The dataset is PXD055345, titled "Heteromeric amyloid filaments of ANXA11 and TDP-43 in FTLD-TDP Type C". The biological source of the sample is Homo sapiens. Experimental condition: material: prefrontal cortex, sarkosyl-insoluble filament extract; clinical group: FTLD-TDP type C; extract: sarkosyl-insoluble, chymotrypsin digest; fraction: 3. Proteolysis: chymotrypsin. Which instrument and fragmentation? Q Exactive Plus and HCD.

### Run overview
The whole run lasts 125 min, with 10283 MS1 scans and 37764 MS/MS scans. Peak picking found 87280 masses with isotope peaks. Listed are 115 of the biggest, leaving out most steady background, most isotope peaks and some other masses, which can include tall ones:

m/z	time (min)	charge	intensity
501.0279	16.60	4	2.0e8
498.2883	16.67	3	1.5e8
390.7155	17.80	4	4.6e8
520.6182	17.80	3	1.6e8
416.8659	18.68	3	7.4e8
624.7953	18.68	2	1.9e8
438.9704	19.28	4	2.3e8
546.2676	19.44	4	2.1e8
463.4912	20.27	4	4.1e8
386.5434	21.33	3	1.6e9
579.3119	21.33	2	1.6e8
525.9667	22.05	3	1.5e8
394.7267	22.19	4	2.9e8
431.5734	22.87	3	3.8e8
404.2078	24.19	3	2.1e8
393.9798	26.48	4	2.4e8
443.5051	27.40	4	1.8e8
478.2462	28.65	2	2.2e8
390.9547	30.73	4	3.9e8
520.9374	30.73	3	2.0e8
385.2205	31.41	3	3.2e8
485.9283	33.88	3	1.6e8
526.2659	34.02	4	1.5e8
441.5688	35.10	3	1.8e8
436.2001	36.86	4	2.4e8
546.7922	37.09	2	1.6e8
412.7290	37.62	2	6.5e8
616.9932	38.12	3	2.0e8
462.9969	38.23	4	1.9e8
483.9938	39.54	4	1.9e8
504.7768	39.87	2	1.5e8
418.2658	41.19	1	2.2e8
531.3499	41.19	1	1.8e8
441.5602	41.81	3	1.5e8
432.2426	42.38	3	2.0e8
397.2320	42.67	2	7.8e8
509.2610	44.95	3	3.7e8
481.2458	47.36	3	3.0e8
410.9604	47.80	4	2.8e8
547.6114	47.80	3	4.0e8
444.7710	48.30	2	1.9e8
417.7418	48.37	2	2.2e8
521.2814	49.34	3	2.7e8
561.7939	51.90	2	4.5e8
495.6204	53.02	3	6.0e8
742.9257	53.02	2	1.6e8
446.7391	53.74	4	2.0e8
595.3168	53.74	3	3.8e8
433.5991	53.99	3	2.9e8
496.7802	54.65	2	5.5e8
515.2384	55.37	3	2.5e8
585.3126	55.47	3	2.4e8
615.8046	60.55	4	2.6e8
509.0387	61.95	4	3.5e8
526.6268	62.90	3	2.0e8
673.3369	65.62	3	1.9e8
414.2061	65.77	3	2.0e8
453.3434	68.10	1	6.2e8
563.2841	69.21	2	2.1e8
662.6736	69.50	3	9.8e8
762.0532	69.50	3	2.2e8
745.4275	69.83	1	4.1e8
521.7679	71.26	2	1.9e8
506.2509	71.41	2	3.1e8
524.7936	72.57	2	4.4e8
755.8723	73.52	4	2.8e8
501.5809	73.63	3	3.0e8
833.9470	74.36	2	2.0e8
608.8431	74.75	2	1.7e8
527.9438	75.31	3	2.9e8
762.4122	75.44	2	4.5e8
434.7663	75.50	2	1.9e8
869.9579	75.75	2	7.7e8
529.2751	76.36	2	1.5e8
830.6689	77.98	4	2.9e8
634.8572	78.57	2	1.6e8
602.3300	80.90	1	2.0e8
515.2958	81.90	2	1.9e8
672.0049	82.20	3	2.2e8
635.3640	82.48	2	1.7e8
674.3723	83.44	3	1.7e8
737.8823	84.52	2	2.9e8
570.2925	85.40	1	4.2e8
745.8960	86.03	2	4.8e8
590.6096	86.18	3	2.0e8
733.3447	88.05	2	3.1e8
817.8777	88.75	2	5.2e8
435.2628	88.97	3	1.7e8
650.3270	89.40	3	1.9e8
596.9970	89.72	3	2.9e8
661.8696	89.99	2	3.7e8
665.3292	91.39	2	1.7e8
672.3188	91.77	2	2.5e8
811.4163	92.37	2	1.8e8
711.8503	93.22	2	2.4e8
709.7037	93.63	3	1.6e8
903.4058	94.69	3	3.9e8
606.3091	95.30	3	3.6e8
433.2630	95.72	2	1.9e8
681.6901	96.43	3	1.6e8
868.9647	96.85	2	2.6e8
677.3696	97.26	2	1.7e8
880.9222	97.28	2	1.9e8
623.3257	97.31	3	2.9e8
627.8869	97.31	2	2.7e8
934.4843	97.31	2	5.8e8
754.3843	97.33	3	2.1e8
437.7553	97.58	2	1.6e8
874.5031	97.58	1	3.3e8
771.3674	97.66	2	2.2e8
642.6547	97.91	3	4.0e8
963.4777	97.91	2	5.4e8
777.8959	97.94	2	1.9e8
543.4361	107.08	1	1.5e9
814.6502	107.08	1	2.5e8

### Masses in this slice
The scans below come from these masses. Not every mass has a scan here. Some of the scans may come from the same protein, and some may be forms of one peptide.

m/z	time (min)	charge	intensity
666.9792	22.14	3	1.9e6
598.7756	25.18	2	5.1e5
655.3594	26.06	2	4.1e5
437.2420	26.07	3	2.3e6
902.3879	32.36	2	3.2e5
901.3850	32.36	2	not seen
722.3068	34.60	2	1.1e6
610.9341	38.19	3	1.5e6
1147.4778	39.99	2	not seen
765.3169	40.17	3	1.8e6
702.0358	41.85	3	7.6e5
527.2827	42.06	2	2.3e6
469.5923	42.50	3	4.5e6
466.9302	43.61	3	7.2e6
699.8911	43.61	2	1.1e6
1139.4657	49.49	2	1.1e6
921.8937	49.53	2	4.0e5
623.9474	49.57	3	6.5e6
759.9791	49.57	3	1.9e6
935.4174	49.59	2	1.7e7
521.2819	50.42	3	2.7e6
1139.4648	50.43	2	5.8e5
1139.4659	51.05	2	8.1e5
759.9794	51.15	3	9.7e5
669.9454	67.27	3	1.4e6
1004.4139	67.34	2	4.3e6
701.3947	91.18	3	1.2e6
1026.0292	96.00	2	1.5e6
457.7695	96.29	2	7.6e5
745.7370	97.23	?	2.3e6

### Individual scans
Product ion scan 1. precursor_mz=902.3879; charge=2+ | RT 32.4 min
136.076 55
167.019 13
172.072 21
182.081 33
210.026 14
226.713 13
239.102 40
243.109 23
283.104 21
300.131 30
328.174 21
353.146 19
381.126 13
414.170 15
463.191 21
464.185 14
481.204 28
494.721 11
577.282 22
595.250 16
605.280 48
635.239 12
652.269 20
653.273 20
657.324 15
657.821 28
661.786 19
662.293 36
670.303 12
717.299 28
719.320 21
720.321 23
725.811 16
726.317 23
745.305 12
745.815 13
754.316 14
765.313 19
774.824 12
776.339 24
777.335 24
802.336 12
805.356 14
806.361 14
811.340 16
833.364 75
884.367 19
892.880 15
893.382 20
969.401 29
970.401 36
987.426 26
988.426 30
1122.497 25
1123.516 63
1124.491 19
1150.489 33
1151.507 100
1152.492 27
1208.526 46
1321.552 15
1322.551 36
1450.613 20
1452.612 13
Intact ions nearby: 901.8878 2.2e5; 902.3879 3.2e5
Peptide candidates: {"GGGRGGYGGGGPGYGN(deam)QGGGY selected as M+1": "80%", "GGGRGGYGGGGPGYGNQGGGY selected as M+2": "10%"}
The extra dalton could be deamidation or an isotope peak.
Peaks accounted for, assuming the first: y1 (182.081) | y2 (239.102) | y4 (353.146) | y5 (481.204) | y10 (970.401) | b3 (172.072) | b4 (328.174) | b7 (605.280) | b8 (662.293) | b9 (719.320) | b10 (776.339) | b11 (833.364) | b13 (987.426) | b14 (1150.489) | b16 (1322.551) | b16^2 (661.786) | b17 (1450.613) | b17^2 (725.811) | b18^2 (754.316) | b20^2 (811.340) | y5-NH3 (464.185) | b15-H2O^2 (595.250) | b16-NH3^2 (653.273) | b17-NH3^2 (717.299) | b18-H2O^2 (745.305) | b18-NH3^2 (745.815) | b20-H2O^2 (802.336) | a7 (577.282) | precursor-H2O^2 (892.880) | precursor-NH3^2 (893.382) | internal QGG (243.109) | internal QGGG (300.131) | imm Y (136.076) | b9 13C (720.321) | b17^2 13C (726.317) | b10 13C (777.335) | b13 13C (988.426)

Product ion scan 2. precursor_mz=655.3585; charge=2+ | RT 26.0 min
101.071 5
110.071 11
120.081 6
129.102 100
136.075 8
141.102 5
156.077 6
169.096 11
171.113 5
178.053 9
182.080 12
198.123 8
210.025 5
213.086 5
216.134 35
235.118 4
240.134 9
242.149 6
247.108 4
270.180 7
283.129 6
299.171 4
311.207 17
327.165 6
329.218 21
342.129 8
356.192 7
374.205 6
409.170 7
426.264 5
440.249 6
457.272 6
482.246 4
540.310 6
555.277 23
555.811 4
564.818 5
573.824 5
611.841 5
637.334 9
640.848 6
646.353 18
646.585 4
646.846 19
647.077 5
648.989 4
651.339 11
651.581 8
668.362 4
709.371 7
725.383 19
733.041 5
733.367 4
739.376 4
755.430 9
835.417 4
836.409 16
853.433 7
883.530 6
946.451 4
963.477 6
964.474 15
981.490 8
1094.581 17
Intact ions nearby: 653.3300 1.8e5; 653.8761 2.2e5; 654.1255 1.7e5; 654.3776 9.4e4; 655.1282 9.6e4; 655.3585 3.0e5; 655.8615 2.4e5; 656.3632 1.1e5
Peptide candidates: {"SKLQQGIKSGTY": "99%"}
Peaks accounted for: y1 (182.080) | y2 (283.129) | y5 (555.277) | y6 (668.362) | y7 (725.383) | y8 (853.433) | y9 (981.490) | y10 (1094.581) | y11^2 (611.841) | b2 (216.134) | b3 (329.218) | b4 (457.272) | b7 (755.430) | b8 (883.530) | b11^2 (564.818) | y4-H2O (409.170) | y6-NH3 (651.339) | y8-H2O (835.417) | y8-NH3 (836.409) | y9-H2O (963.477) | y9-NH3 (964.474) | y9-H2O^2 (482.246) | b2-H2O (198.123) | b3-H2O (311.207) | b4-NH3 (440.249) | b11-H2O^2 (555.811) | precursor-H2O^2 (646.353) | precursor-NH3^2 (646.846) | internal GI (171.113) | internal LQ (242.149) | internal QGI (299.171) | internal KSGT (374.205) | imm Q (101.071) | imm Y (136.075)

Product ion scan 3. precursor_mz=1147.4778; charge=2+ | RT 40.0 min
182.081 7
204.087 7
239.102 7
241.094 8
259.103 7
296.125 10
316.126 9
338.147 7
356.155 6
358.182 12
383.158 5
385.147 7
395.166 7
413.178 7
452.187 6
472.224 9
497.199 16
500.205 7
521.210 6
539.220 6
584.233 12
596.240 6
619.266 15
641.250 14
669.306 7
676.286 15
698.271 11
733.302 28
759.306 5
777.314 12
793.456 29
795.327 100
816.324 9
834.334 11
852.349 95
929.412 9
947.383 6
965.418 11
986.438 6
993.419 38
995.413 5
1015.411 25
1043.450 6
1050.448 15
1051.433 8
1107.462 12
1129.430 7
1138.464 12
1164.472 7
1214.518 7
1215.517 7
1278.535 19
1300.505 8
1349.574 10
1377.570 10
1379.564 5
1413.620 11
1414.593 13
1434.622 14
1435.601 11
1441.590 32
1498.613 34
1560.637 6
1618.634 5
Peptide candidates: {"GGSRNM(ox)GGPYGGGNYGPGGSGGSGGY selected as M+1": "90%"}
Peaks accounted for: y1 (182.081) | y2 (239.102) | y3 (296.125) | y4 (383.158) | y6 (497.199) | y7 (584.233) | y8 (641.250) | y9 (698.271) | y10 (795.327) | y11 (852.349) | y12 (1015.411) | y16 (1300.505) | y18 (1560.637) | b4 (358.182) | b5 (472.224) | b6 (619.266) | b7 (676.286) | b8 (733.302) | b10 (993.419) | b11 (1050.448) | b12 (1107.462) | b13 (1164.472) | b14 (1278.535) | b15 (1441.590) | b16 (1498.613) | y10-H2O (777.314) | y11-H2O (834.334) | b8-CH4SO (669.306) | b11-CH4SO (986.438) | b16-CH4SO (1434.622) | b22-NH3^2 (947.383) | precursor-NH3^2 (1138.464) | internal GGSG (259.103) | internal PGGSG (356.155) | internal PGGSGG (413.178)

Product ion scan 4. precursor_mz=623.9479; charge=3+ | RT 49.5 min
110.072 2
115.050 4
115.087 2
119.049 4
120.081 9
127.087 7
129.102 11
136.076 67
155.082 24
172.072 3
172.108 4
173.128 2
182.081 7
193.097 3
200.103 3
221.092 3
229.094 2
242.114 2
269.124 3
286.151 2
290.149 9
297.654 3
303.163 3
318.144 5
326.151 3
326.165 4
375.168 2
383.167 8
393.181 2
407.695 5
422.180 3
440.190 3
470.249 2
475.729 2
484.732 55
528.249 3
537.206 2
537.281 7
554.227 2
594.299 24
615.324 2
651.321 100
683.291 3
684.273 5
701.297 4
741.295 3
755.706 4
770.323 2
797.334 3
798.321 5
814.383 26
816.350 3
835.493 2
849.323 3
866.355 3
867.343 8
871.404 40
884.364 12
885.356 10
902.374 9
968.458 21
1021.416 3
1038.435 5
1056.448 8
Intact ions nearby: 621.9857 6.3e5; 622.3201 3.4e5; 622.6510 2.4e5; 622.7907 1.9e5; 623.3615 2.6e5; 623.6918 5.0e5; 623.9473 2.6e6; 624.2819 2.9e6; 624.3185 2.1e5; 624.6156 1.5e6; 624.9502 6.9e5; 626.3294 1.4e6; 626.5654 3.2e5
Peptide candidates: {"GGGPGGGNFGGSPGYGGGR(me2)GGY": "85%"}
Peaks accounted for: y1 (182.081) | y5 (537.281) | y6 (594.299) | y6^2 (297.654) | y7 (651.321) | y7^2 (326.165) | y8 (814.383) | y8^2 (407.695) | y9 (871.404) | y10 (968.458) | y10^2 (484.732) | y11^2 (528.249) | b2 (115.050) | b3 (172.072) | b4 (269.124) | b6 (383.167) | b7 (440.190) | b8 (554.227) | b9 (701.297) | b12 (902.374) | b14 (1056.448) | y2-H2O (221.092) | b7-H2O (422.180) | b8-NH3 (537.206) | b9-H2O (683.291) | b9-NH3 (684.273) | b10-NH3 (741.295) | b11-H2O (797.334) | b11-NH3 (798.321) | b12-H2O (884.364) | b12-NH3 (885.356) | b14-H2O (1038.435) | internal GP-CO (127.087) | internal GP (155.082) | internal GGN (229.094) | internal GSP (242.114) | internal PGY (318.144) | internal PGYG (375.168) | imm F (120.081) | imm Y (136.076)

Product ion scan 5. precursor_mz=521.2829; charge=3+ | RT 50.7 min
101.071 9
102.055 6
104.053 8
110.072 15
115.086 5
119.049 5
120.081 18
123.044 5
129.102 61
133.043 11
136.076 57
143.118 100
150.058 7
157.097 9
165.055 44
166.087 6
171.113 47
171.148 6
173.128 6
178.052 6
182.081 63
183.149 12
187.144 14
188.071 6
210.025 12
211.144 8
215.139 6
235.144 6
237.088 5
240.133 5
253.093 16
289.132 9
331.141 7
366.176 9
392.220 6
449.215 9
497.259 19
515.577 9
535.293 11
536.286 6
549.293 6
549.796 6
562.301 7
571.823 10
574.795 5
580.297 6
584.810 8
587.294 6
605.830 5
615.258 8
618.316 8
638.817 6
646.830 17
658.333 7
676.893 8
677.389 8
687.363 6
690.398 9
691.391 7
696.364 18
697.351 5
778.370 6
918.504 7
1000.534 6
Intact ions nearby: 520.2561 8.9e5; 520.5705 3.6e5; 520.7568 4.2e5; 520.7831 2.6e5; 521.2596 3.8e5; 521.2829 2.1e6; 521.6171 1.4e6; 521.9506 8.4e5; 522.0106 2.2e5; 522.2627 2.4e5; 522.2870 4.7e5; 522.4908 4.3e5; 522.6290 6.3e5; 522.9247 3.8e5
Peptide candidates: {"AVC(cam)KAGAVEKGVPLY": "90%"}
Peaks accounted for: y1 (182.081) | y3 (392.220) | y13^2 (696.364) | b2 (171.113) | b3 (331.141) | b6 (587.294) | b7 (658.333) | b11^2 (536.286) | y13-H2O^2 (687.363) | a2 (143.118) | imm E (102.055) | imm C(cam) (133.043) | imm Y (136.076)
Likely also present: AVVGSTEEVKIGNKM (3+), giving y1 (150.058) | y4 (449.215) | y5 (562.301) | y6 (690.398) | y8 (918.504) | b10 (1000.534)

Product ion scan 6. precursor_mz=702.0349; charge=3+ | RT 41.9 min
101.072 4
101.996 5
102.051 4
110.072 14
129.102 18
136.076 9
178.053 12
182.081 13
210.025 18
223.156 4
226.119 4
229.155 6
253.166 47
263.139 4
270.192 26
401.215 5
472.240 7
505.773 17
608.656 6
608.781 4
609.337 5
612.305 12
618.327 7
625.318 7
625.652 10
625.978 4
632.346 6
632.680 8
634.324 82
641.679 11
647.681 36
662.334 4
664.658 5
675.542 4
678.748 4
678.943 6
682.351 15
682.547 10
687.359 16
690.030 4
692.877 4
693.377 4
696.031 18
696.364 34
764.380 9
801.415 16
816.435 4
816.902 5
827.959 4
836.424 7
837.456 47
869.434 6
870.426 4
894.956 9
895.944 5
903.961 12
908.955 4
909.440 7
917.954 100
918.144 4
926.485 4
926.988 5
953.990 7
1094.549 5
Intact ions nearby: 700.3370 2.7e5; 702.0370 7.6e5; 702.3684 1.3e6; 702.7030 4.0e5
Peptide candidates: {"IRPGNALDQESARRGTTVY": "90%"}
Peaks accounted for: y1 (182.081) | y6 (696.364) | y9^2 (505.773) | y11^2 (634.324) | y16^2 (869.434) | y17^2 (917.954) | y17^3 (612.305) | b2 (270.192) | b6 (609.337) | b8 (837.456) | b10 (1094.549) | y2-H2O (263.139) | y11-H2O^2 (625.318) | y17-H2O^2 (908.955) | y17-NH3^2 (909.440) | b2-NH3 (253.166) | b17-NH3^2 (903.961) | precursor-H2O^3 (696.031) | imm Q (101.072) | imm Y (136.076)

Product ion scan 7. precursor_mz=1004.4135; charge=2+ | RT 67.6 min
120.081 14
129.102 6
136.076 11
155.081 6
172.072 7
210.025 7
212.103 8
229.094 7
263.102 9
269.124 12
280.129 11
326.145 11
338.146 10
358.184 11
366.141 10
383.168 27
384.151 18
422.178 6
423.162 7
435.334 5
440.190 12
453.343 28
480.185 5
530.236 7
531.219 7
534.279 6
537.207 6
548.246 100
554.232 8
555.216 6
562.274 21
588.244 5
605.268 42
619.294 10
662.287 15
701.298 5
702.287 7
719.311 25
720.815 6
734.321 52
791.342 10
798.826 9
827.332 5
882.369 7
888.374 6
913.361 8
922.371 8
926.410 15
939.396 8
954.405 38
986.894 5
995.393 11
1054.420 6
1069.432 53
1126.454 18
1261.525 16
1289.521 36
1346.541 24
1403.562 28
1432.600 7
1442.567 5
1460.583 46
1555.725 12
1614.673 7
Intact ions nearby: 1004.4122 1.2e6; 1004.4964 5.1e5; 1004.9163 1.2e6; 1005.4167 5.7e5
Peptide candidates: {"GSGRGFGDGYN(deam)GYGGGPGGGNF": "99%"}
Peaks accounted for: y2 (280.129) | y6 (548.246) | y7 (605.268) | y8 (662.287) | y9 (719.311) | y10 (882.369) | y11 (939.396) | y12 (1054.420) | b4 (358.184) | b6 (562.274) | b7 (619.294) | b8 (734.321) | b9 (791.342) | b10 (954.405) | b11 (1069.432) | b12 (1126.454) | b13 (1289.521) | b14 (1346.541) | b15 (1403.562) | b15^2 (702.287) | b16 (1460.583) | y2-NH3 (263.102) | y6-NH3 (531.219) | y7-NH3 (588.244) | y11-NH3 (922.371) | b12-NH3^2 (555.216) | b16-H2O (1442.567) | b18-H2O^2 (798.826) | b19-H2O^2 (827.332) | b21-NH3^2 (913.361) | a6 (534.279) | a10 (926.410) | a13 (1261.525) | internal GP (155.081) | internal GN (172.072) | internal GGP (212.103) | internal GGN (229.094) | internal GGGP (269.124) | internal PGGGN (383.168) | imm F (120.081) | imm Y (136.076)

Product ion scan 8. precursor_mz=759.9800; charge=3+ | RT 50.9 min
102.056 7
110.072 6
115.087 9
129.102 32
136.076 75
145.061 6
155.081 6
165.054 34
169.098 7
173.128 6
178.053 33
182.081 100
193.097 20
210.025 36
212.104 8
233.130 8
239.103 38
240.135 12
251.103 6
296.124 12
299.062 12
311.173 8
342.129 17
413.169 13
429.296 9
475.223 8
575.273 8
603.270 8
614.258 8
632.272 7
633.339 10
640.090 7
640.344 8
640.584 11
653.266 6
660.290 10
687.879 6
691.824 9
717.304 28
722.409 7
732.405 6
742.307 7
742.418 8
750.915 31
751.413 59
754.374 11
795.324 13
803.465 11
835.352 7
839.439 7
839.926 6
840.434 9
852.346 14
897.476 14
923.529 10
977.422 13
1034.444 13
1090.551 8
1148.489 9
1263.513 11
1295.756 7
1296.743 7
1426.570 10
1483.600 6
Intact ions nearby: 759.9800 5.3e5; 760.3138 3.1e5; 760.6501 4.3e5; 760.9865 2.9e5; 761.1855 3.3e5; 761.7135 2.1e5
Peptide candidates: {"GGSRNMGGPYGGGN(deam)YGPGGSGGSGGY": "90%"}
Peaks accounted for: y1 (182.081) | y2 (239.103) | y3 (296.124) | y10 (795.324) | y11 (852.346) | b6 (603.270) | b7 (660.290) | b8 (717.304) | b10 (977.422) | b11 (1034.444) | b13 (1148.489) | b14 (1263.513) | b14^2 (632.272) | b15 (1426.570) | b16 (1483.600) | b16^2 (742.307) | a6 (575.273) | internal GGP (212.104) | imm Y (136.076)

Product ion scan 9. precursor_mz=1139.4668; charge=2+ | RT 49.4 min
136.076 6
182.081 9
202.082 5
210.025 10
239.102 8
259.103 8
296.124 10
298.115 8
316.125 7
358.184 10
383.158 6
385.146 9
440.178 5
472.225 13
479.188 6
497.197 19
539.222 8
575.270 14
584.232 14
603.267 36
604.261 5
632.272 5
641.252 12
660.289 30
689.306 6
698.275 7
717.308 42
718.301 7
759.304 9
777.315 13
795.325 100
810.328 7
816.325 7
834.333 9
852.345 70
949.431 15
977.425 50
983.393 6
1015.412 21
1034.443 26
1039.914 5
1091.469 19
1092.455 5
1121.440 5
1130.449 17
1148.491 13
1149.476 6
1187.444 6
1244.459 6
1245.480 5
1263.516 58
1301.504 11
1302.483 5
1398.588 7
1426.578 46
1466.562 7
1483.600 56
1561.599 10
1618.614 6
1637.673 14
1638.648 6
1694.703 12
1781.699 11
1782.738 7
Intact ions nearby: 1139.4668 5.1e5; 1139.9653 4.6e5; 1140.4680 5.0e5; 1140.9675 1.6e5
The same neutral mass as scan 8, in a different charge state, but 2 min earlier. Shared peaks include that scan's b14, b15, b16, y1, y2, y3, y10 and y11.
Peptide candidates: {"GGSRNMGGPYGGGN(deam)YGPGGSGGSGGY": "98%"}
Peaks accounted for: y1 (182.081) | y2 (239.102) | y3 (296.124) | y4 (383.158) | y5 (440.178) | y6 (497.197) | y7 (584.232) | y8 (641.252) | y9 (698.275) | y10 (795.325) | y11 (852.345) | y12 (1015.412) | y13 (1130.449) | y16 (1301.504) | b3 (202.082) | b4 (358.184) | b5 (472.225) | b6 (603.267) | b7 (660.289) | b8 (717.308) | b10 (977.425) | b11 (1034.443) | b12 (1091.469) | b13 (1148.491) | b14 (1263.516) | b15 (1426.578) | b16 (1483.600) | b18 (1637.673) | b19 (1694.703) | y6-H2O (479.188) | y10-H2O (777.315) | y11-H2O (834.333) | b16-NH3 (1466.562) | b18-H2O^2 (810.328) | b23-NH3^2 (983.393) | b25-H2O^2 (1039.914) | a6 (575.270) | a10 (949.431) | a15 (1398.588) | internal GGSG (259.103) | imm Y (136.076)

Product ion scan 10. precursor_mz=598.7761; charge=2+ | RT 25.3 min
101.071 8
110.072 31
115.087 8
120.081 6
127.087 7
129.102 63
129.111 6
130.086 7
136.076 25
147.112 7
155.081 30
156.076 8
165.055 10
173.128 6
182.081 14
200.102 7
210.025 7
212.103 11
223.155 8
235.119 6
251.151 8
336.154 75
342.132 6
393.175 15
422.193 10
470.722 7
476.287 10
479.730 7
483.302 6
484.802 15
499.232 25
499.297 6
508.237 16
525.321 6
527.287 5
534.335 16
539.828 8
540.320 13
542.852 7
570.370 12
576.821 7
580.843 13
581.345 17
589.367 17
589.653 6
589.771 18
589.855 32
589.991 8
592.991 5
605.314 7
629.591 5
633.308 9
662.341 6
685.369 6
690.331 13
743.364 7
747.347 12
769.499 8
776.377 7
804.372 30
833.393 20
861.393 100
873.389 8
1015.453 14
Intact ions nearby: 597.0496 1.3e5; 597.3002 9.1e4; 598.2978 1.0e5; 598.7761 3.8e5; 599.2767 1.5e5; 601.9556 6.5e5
Peptide candidates: {"GGGR(me2)GGYGGGGPGY": "75%"}
Peaks accounted for: y1 (182.081) | y3 (336.154) | y4 (393.175) | b7 (633.308) | b8 (690.331) | b9 (747.347) | b10 (804.372) | b11 (861.393) | b12^2 (479.730) | b13^2 (508.237) | b11-H2O^2 (422.193) | b12-H2O^2 (470.722) | b13-H2O^2 (499.232) | a7 (605.314) | a10 (776.377) | a11 (833.393) | precursor-H2O^2 (589.771) | internal GP-CO (127.087) | internal GP (155.081) | internal GGP (212.103) | imm Y (136.076)

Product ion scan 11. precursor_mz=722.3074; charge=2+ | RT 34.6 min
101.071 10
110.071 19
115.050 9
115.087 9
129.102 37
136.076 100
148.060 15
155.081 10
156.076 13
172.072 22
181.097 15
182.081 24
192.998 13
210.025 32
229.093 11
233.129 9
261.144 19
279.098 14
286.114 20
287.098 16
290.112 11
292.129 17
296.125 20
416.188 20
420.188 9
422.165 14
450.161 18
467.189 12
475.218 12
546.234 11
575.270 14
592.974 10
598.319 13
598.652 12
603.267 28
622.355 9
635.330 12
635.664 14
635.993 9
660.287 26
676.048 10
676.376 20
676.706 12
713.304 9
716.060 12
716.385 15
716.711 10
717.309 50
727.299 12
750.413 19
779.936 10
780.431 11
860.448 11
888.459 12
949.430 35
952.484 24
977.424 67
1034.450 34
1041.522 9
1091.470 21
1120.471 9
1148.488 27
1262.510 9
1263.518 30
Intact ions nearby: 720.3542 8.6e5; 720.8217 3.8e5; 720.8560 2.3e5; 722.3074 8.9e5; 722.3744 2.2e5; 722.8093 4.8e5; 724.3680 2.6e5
Relative to scan 8, this peptide measures about 834.32 Da lighter. Shared peaks include that scan's b6, b7, b8, b10, b11, b13 and y1.
Peptide candidates: {"GGSRNMGGPYGGGNY": "99%"}
Peaks accounted for: y1 (182.081) | y2 (296.125) | y5 (467.189) | y7 (727.299) | b2 (115.050) | b6 (603.267) | b7 (660.287) | b8 (717.309) | b10 (977.424) | b11 (1034.450) | b12 (1091.470) | b12^2 (546.234) | b13 (1148.488) | y2-NH3 (279.098) | y5-NH3 (450.161) | a6 (575.270) | a10 (949.430) | precursor-H2O^2 (713.304) | internal GP (155.081) | internal GN (172.072) | internal GGN (229.093) | internal GGGN (286.114) | imm Y (136.076)

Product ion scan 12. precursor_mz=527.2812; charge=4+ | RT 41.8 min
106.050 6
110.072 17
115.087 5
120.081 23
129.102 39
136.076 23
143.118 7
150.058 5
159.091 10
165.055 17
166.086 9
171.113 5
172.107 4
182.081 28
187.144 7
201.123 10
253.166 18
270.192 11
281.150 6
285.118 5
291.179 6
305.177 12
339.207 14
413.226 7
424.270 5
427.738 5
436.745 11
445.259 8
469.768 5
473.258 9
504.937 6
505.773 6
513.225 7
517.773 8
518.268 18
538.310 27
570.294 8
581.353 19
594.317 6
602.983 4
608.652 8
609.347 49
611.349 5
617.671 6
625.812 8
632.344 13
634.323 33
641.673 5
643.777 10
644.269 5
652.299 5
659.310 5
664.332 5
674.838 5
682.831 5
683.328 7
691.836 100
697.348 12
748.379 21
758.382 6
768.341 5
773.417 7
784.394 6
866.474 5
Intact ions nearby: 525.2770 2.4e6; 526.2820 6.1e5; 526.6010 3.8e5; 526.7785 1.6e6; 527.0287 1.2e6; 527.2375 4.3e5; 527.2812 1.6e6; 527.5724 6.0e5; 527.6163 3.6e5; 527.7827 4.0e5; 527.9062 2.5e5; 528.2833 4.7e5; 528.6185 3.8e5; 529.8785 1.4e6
Peptide candidates: {"IRPGNALDQESARRGTTVY selected as M+2": "99%"}
Peaks accounted for: y1 (182.081) | y2 (281.150) | y9^2 (505.773) | y10^2 (570.294) | y11^2 (634.323) | y12^2 (691.836) | y13^2 (748.379) | b2 (270.192) | b4 (424.270) | b5 (538.310) | b6 (609.347) | b6^2 (305.177) | b17^3 (608.652) | b18^3 (641.673) | y11-NH3^2 (625.812) | y12-H2O^2 (682.831) | y12-NH3^2 (683.328) | b2-NH3 (253.166) | a6 (581.353) | internal TV (201.123) | imm Y (136.076)

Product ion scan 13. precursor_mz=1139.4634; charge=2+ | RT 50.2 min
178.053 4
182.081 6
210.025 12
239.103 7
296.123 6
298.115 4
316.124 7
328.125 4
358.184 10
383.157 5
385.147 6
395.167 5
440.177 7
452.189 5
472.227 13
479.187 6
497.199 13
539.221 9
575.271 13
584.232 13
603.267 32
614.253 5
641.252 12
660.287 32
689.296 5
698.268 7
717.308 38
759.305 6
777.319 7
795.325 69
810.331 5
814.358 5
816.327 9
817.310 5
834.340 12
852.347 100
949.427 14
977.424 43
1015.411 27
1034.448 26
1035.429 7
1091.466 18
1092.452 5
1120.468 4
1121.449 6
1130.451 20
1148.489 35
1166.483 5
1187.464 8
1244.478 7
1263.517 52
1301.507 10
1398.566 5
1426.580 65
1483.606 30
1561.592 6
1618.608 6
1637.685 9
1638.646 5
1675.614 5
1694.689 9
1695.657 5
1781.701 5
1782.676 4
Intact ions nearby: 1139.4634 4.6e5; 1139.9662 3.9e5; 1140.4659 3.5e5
Same neutral mass as scan 8, in a different charge state. Recurring here: scan 8's b14, b15, b16, y1, y2, y3, y10 and y11.
Peptide candidates: {"GGSRNMGGPYGGGN(deam)YGPGGSGGSGGY": "98%"}
Peaks accounted for: y1 (182.081) | y2 (239.103) | y3 (296.123) | y4 (383.157) | y5 (440.177) | y6 (497.199) | y7 (584.232) | y8 (641.252) | y9 (698.268) | y10 (795.325) | y11 (852.347) | y12 (1015.411) | y13 (1130.451) | y14 (1187.464) | y15 (1244.478) | y16 (1301.507) | b4 (358.184) | b5 (472.227) | b6 (603.267) | b7 (660.287) | b8 (717.308) | b9 (814.358) | b10 (977.424) | b11 (1034.448) | b12 (1091.466) | b13 (1148.489) | b14 (1263.517) | b15 (1426.580) | b16 (1483.606) | b18 (1637.685) | b19 (1694.689) | y6-H2O (479.187) | y10-H2O (777.319) | y11-H2O (834.340) | b18-H2O^2 (810.331) | a6 (575.271) | a10 (949.427)

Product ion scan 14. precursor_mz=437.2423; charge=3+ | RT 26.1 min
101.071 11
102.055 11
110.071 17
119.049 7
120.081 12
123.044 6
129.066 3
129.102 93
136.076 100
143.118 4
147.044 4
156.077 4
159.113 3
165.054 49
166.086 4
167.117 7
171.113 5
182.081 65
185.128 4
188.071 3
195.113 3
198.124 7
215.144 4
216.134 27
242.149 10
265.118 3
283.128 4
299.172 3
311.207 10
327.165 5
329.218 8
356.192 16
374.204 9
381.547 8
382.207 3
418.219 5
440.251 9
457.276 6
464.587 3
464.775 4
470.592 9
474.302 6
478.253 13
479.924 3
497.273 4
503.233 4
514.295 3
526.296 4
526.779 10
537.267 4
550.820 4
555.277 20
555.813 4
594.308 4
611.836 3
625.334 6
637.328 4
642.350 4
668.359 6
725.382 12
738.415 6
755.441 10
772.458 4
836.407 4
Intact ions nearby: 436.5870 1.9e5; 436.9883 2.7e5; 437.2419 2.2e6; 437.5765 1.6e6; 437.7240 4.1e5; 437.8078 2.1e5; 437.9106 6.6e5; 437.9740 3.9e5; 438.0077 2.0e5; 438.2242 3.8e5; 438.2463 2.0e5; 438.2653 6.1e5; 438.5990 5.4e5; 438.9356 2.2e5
The same neutral mass as scan 2, in a different charge state and at about the same time. Shared peaks include scan 2's b4, b7, y1, y2, y5, y6, y7 and y11^2.
Peptide candidates: {"SKLQQGIKSGTY": "99%"}
Peaks accounted for: y1 (182.081) | y2 (283.128) | y5 (555.277) | y6 (668.359) | y7 (725.382) | y11^2 (611.836) | b2 (216.134) | b3 (329.218) | b4 (457.276) | b6 (642.350) | b7 (755.441) | b10^2 (514.295) | y2-H2O (265.118) | y5-H2O (537.267) | y8-NH3 (836.407) | y8-H2O^2 (418.219) | b2-H2O (198.124) | b3-H2O (311.207) | b4-NH3 (440.251) | b6-NH3 (625.334) | b7-NH3 (738.415) | b11-H2O^2 (555.813) | internal GI-CO (143.118) | internal GI (171.113) | internal LQ (242.149) | internal QGI (299.172) | internal KSGT (374.204) | imm Q (101.071) | imm Y (136.076)

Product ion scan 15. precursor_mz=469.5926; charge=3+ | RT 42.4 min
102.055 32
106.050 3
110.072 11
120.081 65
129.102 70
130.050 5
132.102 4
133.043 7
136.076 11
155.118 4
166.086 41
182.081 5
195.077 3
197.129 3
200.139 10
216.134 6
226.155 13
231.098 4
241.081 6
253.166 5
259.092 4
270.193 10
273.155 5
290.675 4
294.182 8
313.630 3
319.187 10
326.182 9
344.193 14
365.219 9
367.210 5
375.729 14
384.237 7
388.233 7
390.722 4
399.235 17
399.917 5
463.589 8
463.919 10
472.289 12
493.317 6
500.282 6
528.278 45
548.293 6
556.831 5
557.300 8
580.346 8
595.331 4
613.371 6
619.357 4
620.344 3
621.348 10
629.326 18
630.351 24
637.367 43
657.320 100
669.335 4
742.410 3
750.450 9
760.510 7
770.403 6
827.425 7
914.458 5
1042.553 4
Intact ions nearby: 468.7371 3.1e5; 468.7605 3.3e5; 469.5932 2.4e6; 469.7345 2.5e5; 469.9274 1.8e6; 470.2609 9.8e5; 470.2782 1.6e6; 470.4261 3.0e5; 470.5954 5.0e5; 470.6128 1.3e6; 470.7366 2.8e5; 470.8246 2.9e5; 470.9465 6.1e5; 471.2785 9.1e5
Peptide candidates: {"RIEEELGSKAKF": "99%"}
Peaks accounted for: y1 (166.086) | y2 (294.182) | y3 (365.219) | y4 (493.317) | y5 (580.346) | y5^2 (290.675) | y6 (637.367) | y6^2 (319.187) | y7 (750.450) | y7^2 (375.729) | b2 (270.193) | b3 (399.235) | b4 (528.278) | b5 (657.320) | b6 (770.403) | b7 (827.425) | b8 (914.458) | b9 (1042.553) | b10^2 (557.300) | b11^2 (621.348) | y6-H2O (619.357) | y6-NH3 (620.344) | b2-NH3 (253.166) | b10-H2O^2 (548.293) | a4 (500.282) | a5 (629.326) | a6 (742.410) | precursor-H2O^3 (463.589) | precursor-NH3^3 (463.919) | internal KA (200.139) | internal SK (216.134) | internal EE-CO (231.098) | internal EE-H2O (241.081) | internal EE (259.092) | internal GSK (273.155) | internal GSKA (344.193) | imm E (102.055) | imm F (120.081)

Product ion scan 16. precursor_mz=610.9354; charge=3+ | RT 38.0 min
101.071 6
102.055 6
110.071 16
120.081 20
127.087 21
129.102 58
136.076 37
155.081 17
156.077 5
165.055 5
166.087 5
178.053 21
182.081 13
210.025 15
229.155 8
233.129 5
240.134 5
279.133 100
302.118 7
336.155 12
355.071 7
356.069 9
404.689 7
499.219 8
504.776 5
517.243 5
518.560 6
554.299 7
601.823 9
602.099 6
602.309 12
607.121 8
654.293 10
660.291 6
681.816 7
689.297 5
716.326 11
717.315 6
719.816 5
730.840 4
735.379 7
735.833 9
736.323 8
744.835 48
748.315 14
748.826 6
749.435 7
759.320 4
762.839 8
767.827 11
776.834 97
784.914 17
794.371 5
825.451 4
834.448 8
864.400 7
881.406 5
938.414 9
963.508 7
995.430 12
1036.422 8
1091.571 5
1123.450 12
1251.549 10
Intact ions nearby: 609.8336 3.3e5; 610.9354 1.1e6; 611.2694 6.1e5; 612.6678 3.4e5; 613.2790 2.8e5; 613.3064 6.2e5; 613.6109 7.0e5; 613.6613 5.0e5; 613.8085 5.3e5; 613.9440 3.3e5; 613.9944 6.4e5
Peptide candidates: {"GPM(ox)KSGN(deam)FGGSRNMGGPY": "95%"}
Peaks accounted for: y1 (182.081) | y2 (279.133) | y3 (336.155) | y9 (938.414) | y10 (995.430) | b2 (155.081) | b3 (302.118) | b5 (517.243) | b7 (689.297) | b13^2 (654.293) | b14^2 (719.816) | b15^2 (748.315) | b16^2 (776.834) | b16-H2O^2 (767.827) | a2 (127.087) | imm F (120.081) | imm Y (136.076)

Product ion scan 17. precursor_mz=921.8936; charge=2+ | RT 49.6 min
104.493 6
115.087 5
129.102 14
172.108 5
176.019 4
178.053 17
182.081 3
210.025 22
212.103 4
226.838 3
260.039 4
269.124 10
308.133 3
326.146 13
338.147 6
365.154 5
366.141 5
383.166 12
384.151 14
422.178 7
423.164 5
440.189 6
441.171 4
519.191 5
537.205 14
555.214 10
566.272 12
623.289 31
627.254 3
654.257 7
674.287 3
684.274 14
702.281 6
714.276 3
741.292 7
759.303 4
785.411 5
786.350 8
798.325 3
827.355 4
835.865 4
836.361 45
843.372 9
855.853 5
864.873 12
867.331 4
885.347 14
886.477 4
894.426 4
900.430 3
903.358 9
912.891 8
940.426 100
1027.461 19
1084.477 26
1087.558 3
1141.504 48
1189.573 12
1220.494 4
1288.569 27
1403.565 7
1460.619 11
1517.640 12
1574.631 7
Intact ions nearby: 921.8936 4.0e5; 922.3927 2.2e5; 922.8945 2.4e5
Compared with scan 4, this peptide measures about 27.05 Da lighter. The peaks in common include that scan's b4, b6, b7 and y1.
Peptide candidates: {"GGGPGGGN(deam)FGGSPGYGGGRGGY": "99%"}
Peaks accounted for: y1 (182.081) | y6 (566.272) | y7 (623.289) | y8 (786.350) | y9 (843.372) | y10 (940.426) | y11 (1027.461) | y12 (1084.477) | y13 (1141.504) | y14 (1288.569) | y16 (1460.619) | y17 (1517.640) | y19^2 (836.361) | y20^2 (864.873) | b4 (269.124) | b5 (326.146) | b6 (383.166) | b7 (440.189) | b8 (555.214) | b9 (702.281) | b10 (759.303) | b12 (903.358) | b15 (1220.494) | y19-H2O^2 (827.355) | b5-H2O (308.133) | b6-H2O (365.154) | b7-H2O (422.178) | b8-H2O (537.205) | b9-H2O (684.274) | b10-H2O (741.292) | b12-H2O (885.347) | a9 (674.287) | precursor-H2O^2 (912.891) | internal GGP (212.103) | internal PGGGN(deam) (384.151)

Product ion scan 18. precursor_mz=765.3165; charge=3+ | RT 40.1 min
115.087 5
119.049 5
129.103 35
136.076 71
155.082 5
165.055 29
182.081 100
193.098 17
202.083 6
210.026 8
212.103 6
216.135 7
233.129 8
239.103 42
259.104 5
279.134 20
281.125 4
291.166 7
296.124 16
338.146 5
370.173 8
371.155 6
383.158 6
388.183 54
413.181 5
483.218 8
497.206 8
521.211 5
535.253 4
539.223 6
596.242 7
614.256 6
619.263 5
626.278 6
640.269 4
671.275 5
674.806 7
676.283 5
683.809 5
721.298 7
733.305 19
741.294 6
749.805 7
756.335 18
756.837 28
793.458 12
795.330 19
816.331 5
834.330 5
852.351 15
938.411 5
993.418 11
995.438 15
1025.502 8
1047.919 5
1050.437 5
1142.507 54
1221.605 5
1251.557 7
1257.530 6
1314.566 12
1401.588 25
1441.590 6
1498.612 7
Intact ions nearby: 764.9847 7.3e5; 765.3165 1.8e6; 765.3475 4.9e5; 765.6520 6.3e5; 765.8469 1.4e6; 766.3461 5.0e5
Peptide candidates: {"GGSRNM(ox)GGPYGGGNYGPGGSGGSGGY selected as M+1": "99%"}
Peaks accounted for: y1 (182.081) | y2 (239.103) | y3 (296.124) | y4 (383.158) | y6 (497.206) | y10 (795.330) | y11 (852.351) | b3 (202.083) | b6 (619.263) | b7 (676.283) | b8 (733.305) | b10 (993.418) | b11 (1050.437) | b15 (1441.590) | b15^2 (721.298) | b16 (1498.612) | b16^2 (749.805) | y11-H2O (834.330) | b16-NH3^2 (741.294) | b25-NH3^2 (1047.919) | internal GP (155.082) | internal GGP (212.103) | internal GGSG (259.104) | internal PGGSGG (413.181) | imm Y (136.076)

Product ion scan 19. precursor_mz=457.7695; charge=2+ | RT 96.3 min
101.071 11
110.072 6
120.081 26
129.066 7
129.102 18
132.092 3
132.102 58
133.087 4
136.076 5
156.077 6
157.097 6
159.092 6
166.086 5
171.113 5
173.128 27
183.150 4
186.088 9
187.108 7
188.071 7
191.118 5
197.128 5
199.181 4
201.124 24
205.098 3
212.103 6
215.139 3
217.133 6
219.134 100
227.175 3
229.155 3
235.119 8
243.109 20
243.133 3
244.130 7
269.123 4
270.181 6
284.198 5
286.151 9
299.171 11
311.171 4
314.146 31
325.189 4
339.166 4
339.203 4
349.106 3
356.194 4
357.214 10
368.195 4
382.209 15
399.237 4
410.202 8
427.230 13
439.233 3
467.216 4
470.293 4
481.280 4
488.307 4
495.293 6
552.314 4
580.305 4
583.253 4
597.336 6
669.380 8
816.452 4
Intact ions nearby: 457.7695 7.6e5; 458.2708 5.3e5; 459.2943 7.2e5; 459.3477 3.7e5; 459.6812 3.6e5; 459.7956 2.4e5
Peptide candidates: {"GANAILGVSL": "99%"}
Peaks accounted for: y1 (132.102) | y2 (219.134) | y5 (488.307) | b2 (129.066) | b3 (243.109) | b4 (314.146) | b5 (427.230) | b7 (597.336) | y2-H2O (201.124) | y4-H2O (357.214) | y5-H2O (470.293) | b5-NH3 (410.202) | b7-NH3 (580.305) | a2 (101.071) | a4 (286.151) | a5 (399.237) | internal GV-CO (129.102) | internal GV (157.097) | internal LG (171.113) | internal AN (186.088) | internal VS (187.108) | internal IL-CO (199.181) | internal IL (227.175) | internal GVS (244.130) | internal LGV (270.181) | internal ILG (284.198) | internal NAI (299.171)

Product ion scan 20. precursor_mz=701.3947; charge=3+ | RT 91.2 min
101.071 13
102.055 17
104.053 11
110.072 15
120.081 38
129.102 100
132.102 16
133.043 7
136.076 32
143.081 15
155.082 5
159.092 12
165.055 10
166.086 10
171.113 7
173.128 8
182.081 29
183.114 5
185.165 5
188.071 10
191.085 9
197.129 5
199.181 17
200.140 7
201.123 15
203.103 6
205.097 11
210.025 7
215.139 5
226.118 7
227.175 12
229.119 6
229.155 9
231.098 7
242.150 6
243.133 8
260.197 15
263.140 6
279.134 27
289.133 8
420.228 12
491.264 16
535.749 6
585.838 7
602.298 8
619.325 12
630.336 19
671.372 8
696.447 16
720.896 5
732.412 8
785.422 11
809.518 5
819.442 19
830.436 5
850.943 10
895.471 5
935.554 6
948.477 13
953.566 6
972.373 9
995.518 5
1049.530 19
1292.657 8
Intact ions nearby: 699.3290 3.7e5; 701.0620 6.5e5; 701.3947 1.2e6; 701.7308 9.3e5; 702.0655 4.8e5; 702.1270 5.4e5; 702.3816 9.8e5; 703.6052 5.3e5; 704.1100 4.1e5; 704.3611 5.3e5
Peptide candidates: {"LLKVNQIGSVTESLQAC(cam)KL selected as M+1": "65%", "LLKVNQIGSVTESIQAC(cam)KL selected as M+1": "35%"}
These differ only by I and L, which have the same mass.
Peaks accounted for, assuming the first: y1 (132.102) | y2 (260.197) | y3 (420.228) | y4 (491.264) | y5 (619.325) | y6 (732.412) | y7 (819.442) | y8 (948.477) | y9 (1049.530) | y12 (1292.657) | b2 (227.175) | b6 (696.447) | b7 (809.518) | y5-NH3 (602.298) | a2 (199.181) | imm Q (101.071) | imm E (102.055) | imm C(cam) (133.043)

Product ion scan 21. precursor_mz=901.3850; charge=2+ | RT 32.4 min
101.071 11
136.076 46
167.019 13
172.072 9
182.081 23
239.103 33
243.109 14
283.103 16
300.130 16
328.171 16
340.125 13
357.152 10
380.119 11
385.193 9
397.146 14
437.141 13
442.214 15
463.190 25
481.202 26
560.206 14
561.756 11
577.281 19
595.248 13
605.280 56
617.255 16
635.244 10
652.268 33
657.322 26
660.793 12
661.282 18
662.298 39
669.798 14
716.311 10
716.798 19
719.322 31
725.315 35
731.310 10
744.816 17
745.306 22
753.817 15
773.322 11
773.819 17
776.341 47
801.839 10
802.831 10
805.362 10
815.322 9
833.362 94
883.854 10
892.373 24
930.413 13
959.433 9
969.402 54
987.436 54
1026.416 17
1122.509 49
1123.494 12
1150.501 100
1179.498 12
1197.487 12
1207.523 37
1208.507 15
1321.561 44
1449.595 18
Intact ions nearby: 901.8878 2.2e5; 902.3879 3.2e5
Peptide candidates: {"GGGRGGYGGGGPGYGNQGGGY": "99%"}
Peaks accounted for: y1 (182.081) | y2 (239.103) | y5 (481.202) | y6 (595.248) | y7 (652.268) | y8 (815.322) | y10 (969.402) | y11 (1026.416) | y14 (1197.487) | b3 (172.072) | b4 (328.171) | b5 (385.193) | b6 (442.214) | b7 (605.280) | b8 (662.298) | b9 (719.322) | b10 (776.341) | b11 (833.362) | b12 (930.413) | b13 (987.436) | b14 (1150.501) | b15 (1207.523) | b16 (1321.561) | b16^2 (661.282) | b17^2 (725.315) | b18^2 (753.817) | y7-NH3 (635.244) | b17-H2O^2 (716.311) | b17-NH3^2 (716.798) | b18-H2O^2 (744.816) | b18-NH3^2 (745.306) | b19-H2O^2 (773.322) | b19-NH3^2 (773.819) | b20-H2O^2 (801.839) | a7 (577.281) | a14 (1122.509) | precursor-H2O^2 (892.373) | internal NQ (243.109) | internal GNQ (300.130) | internal GNQG (357.152) | internal YGNQ (463.190) | imm Q (101.071) | imm Y (136.076)

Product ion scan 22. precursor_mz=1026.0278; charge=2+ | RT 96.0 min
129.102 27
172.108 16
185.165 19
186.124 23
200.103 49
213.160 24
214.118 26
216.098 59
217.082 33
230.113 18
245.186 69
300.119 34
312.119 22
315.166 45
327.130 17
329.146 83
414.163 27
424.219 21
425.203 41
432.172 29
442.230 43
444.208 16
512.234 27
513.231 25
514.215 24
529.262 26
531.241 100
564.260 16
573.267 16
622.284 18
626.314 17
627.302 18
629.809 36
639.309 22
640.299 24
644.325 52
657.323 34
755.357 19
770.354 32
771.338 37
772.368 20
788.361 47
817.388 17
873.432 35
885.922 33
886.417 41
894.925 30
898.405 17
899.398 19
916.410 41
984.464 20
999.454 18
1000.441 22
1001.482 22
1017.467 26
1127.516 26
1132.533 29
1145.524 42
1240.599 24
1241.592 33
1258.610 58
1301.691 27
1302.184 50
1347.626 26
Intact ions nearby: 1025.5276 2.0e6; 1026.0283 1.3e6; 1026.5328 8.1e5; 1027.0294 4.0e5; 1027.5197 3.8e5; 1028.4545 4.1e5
Peptide candidates: not identified

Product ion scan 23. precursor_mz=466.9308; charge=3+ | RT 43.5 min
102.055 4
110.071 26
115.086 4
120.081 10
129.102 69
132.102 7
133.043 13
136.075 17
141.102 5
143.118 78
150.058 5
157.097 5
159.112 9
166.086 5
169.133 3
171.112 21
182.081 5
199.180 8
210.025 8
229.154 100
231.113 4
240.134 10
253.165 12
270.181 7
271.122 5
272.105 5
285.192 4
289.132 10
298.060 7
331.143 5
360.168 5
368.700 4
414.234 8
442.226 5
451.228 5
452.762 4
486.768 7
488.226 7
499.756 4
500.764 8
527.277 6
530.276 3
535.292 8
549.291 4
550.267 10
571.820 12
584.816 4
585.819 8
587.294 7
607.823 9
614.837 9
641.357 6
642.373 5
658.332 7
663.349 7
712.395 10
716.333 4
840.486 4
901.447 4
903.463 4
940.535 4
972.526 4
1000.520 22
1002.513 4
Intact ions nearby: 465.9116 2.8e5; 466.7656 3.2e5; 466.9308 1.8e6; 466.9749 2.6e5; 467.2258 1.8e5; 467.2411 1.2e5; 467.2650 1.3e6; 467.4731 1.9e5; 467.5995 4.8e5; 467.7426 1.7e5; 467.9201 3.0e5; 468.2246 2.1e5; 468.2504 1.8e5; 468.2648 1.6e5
Relative to scan 5, this peptide measures about 163.06 Da lighter. The peaks in common include scan 5's b2, b3, b6 and b7. Moved by the same mass, divided by the ion's charge: that scan's y13^2 to 614.837 (y12^2 here).
Peptide candidates: {"AVC(cam)KAGAVEKGVPL": "99%"}
Peaks accounted for: y1 (132.102) | y2 (229.154) | y6 (642.373) | y10 (940.535) | y12^2 (614.837) | b2 (171.112) | b3 (331.143) | b5 (530.276) | b6 (587.294) | b7 (658.332) | b12^2 (585.819) | b11-H2O^2 (527.277) | a2 (143.118) | internal KGV (285.192) | internal C(cam)KA (360.168) | internal VEKG (414.234) | imm E (102.055) | imm C(cam) (133.043)

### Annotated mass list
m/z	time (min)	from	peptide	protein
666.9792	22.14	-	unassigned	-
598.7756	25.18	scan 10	GGGR(me2)GGYGGGGPGY (uncertain)	HNRNPA2B1, if the peptide is right
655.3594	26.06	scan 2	SKLQQGIKSGTY	DIS3
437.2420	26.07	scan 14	SKLQQGIKSGTY	DIS3
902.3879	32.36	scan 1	GGGRGGYGGGGPGYGN(deam)QGGGY selected as M+1 (uncertain)	HNRNPA2B1
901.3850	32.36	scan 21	GGGRGGYGGGGPGYGNQGGGY	HNRNPA2B1
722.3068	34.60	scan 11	GGSRNMGGPYGGGNY	HNRNPA2B1
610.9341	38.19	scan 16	GPM(ox)KSGN(deam)FGGSRNMGGPY	HNRNPA2B1
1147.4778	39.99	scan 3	GGSRNM(ox)GGPYGGGNYGPGGSGGSGGY selected as M+1	HNRNPA2B1
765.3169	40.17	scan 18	GGSRNM(ox)GGPYGGGNYGPGGSGGSGGY selected as M+1	HNRNPA2B1
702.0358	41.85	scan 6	IRPGNALDQESARRGTTVY	DIS3
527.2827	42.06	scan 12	IRPGNALDQESARRGTTVY selected as M+2	DIS3
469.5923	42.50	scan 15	RIEEELGSKAKF	ENO1
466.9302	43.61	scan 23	AVC(cam)KAGAVEKGVPL	ENO1
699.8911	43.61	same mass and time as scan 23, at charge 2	AVC(cam)KAGAVEKGVPL	ENO1
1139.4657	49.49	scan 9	GGSRNMGGPYGGGN(deam)YGPGGSGGSGGY	HNRNPA2B1
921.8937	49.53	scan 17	GGGPGGGN(deam)FGGSPGYGGGRGGY	HNRNPA2B1
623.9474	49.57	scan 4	GGGPGGGNFGGSPGYGGGR(me2)GGY	HNRNPA2B1
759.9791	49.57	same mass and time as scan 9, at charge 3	GGSRNMGGPYGGGN(deam)YGPGGSGGSGGY	HNRNPA2B1
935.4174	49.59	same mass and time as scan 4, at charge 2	GGGPGGGNFGGSPGYGGGR(me2)GGY	HNRNPA2B1
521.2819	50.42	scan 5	AVC(cam)KAGAVEKGVPLY	ENO1
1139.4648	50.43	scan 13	GGSRNMGGPYGGGN(deam)YGPGGSGGSGGY	HNRNPA2B1
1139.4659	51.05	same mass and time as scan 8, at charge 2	GGSRNMGGPYGGGN(deam)YGPGGSGGSGGY	HNRNPA2B1
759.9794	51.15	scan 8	GGSRNMGGPYGGGN(deam)YGPGGSGGSGGY	HNRNPA2B1
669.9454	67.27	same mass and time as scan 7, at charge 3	GSGRGFGDGYN(deam)GYGGGPGGGNF	HNRNPA2B1
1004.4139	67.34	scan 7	GSGRGFGDGYN(deam)GYGGGPGGGNF	HNRNPA2B1
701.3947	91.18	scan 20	LLKVNQIGSVTESLQAC(cam)KL selected as M+1 (I or L uncertain)	ENO1 (or a close relative)
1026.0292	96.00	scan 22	unassigned	-
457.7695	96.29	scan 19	GANAILGVSL	ENO1 (or a close relative)
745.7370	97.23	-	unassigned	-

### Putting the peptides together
- Scans 1, 3, 4, 7, 8, 9, 11, 13, 16, 17, 18 and 21: 6 peptides of Heterogeneous nuclear ribonucleoproteins A2/B1 (HNRNPA2B1, P22626). These scans cover residues 235-283 and 314-347 of its 353 residues. Scan 10 may belong here too.
- Scans 2, 6, 12 and 14: 2 peptides of Exosome complex exonuclease RRP44 (DIS3, Q9Y2L1). These scans cover residues 235-246 and 513-531 of its 958 residues.
- Scans 5, 15, 19, 20 and 23: 5 peptides of Alpha-enolase (ENO1, P06733). These scans cover residues 107-131, 341-359 and 412-423 of its 434 residues. 2 of the peptides could also come from a close relative.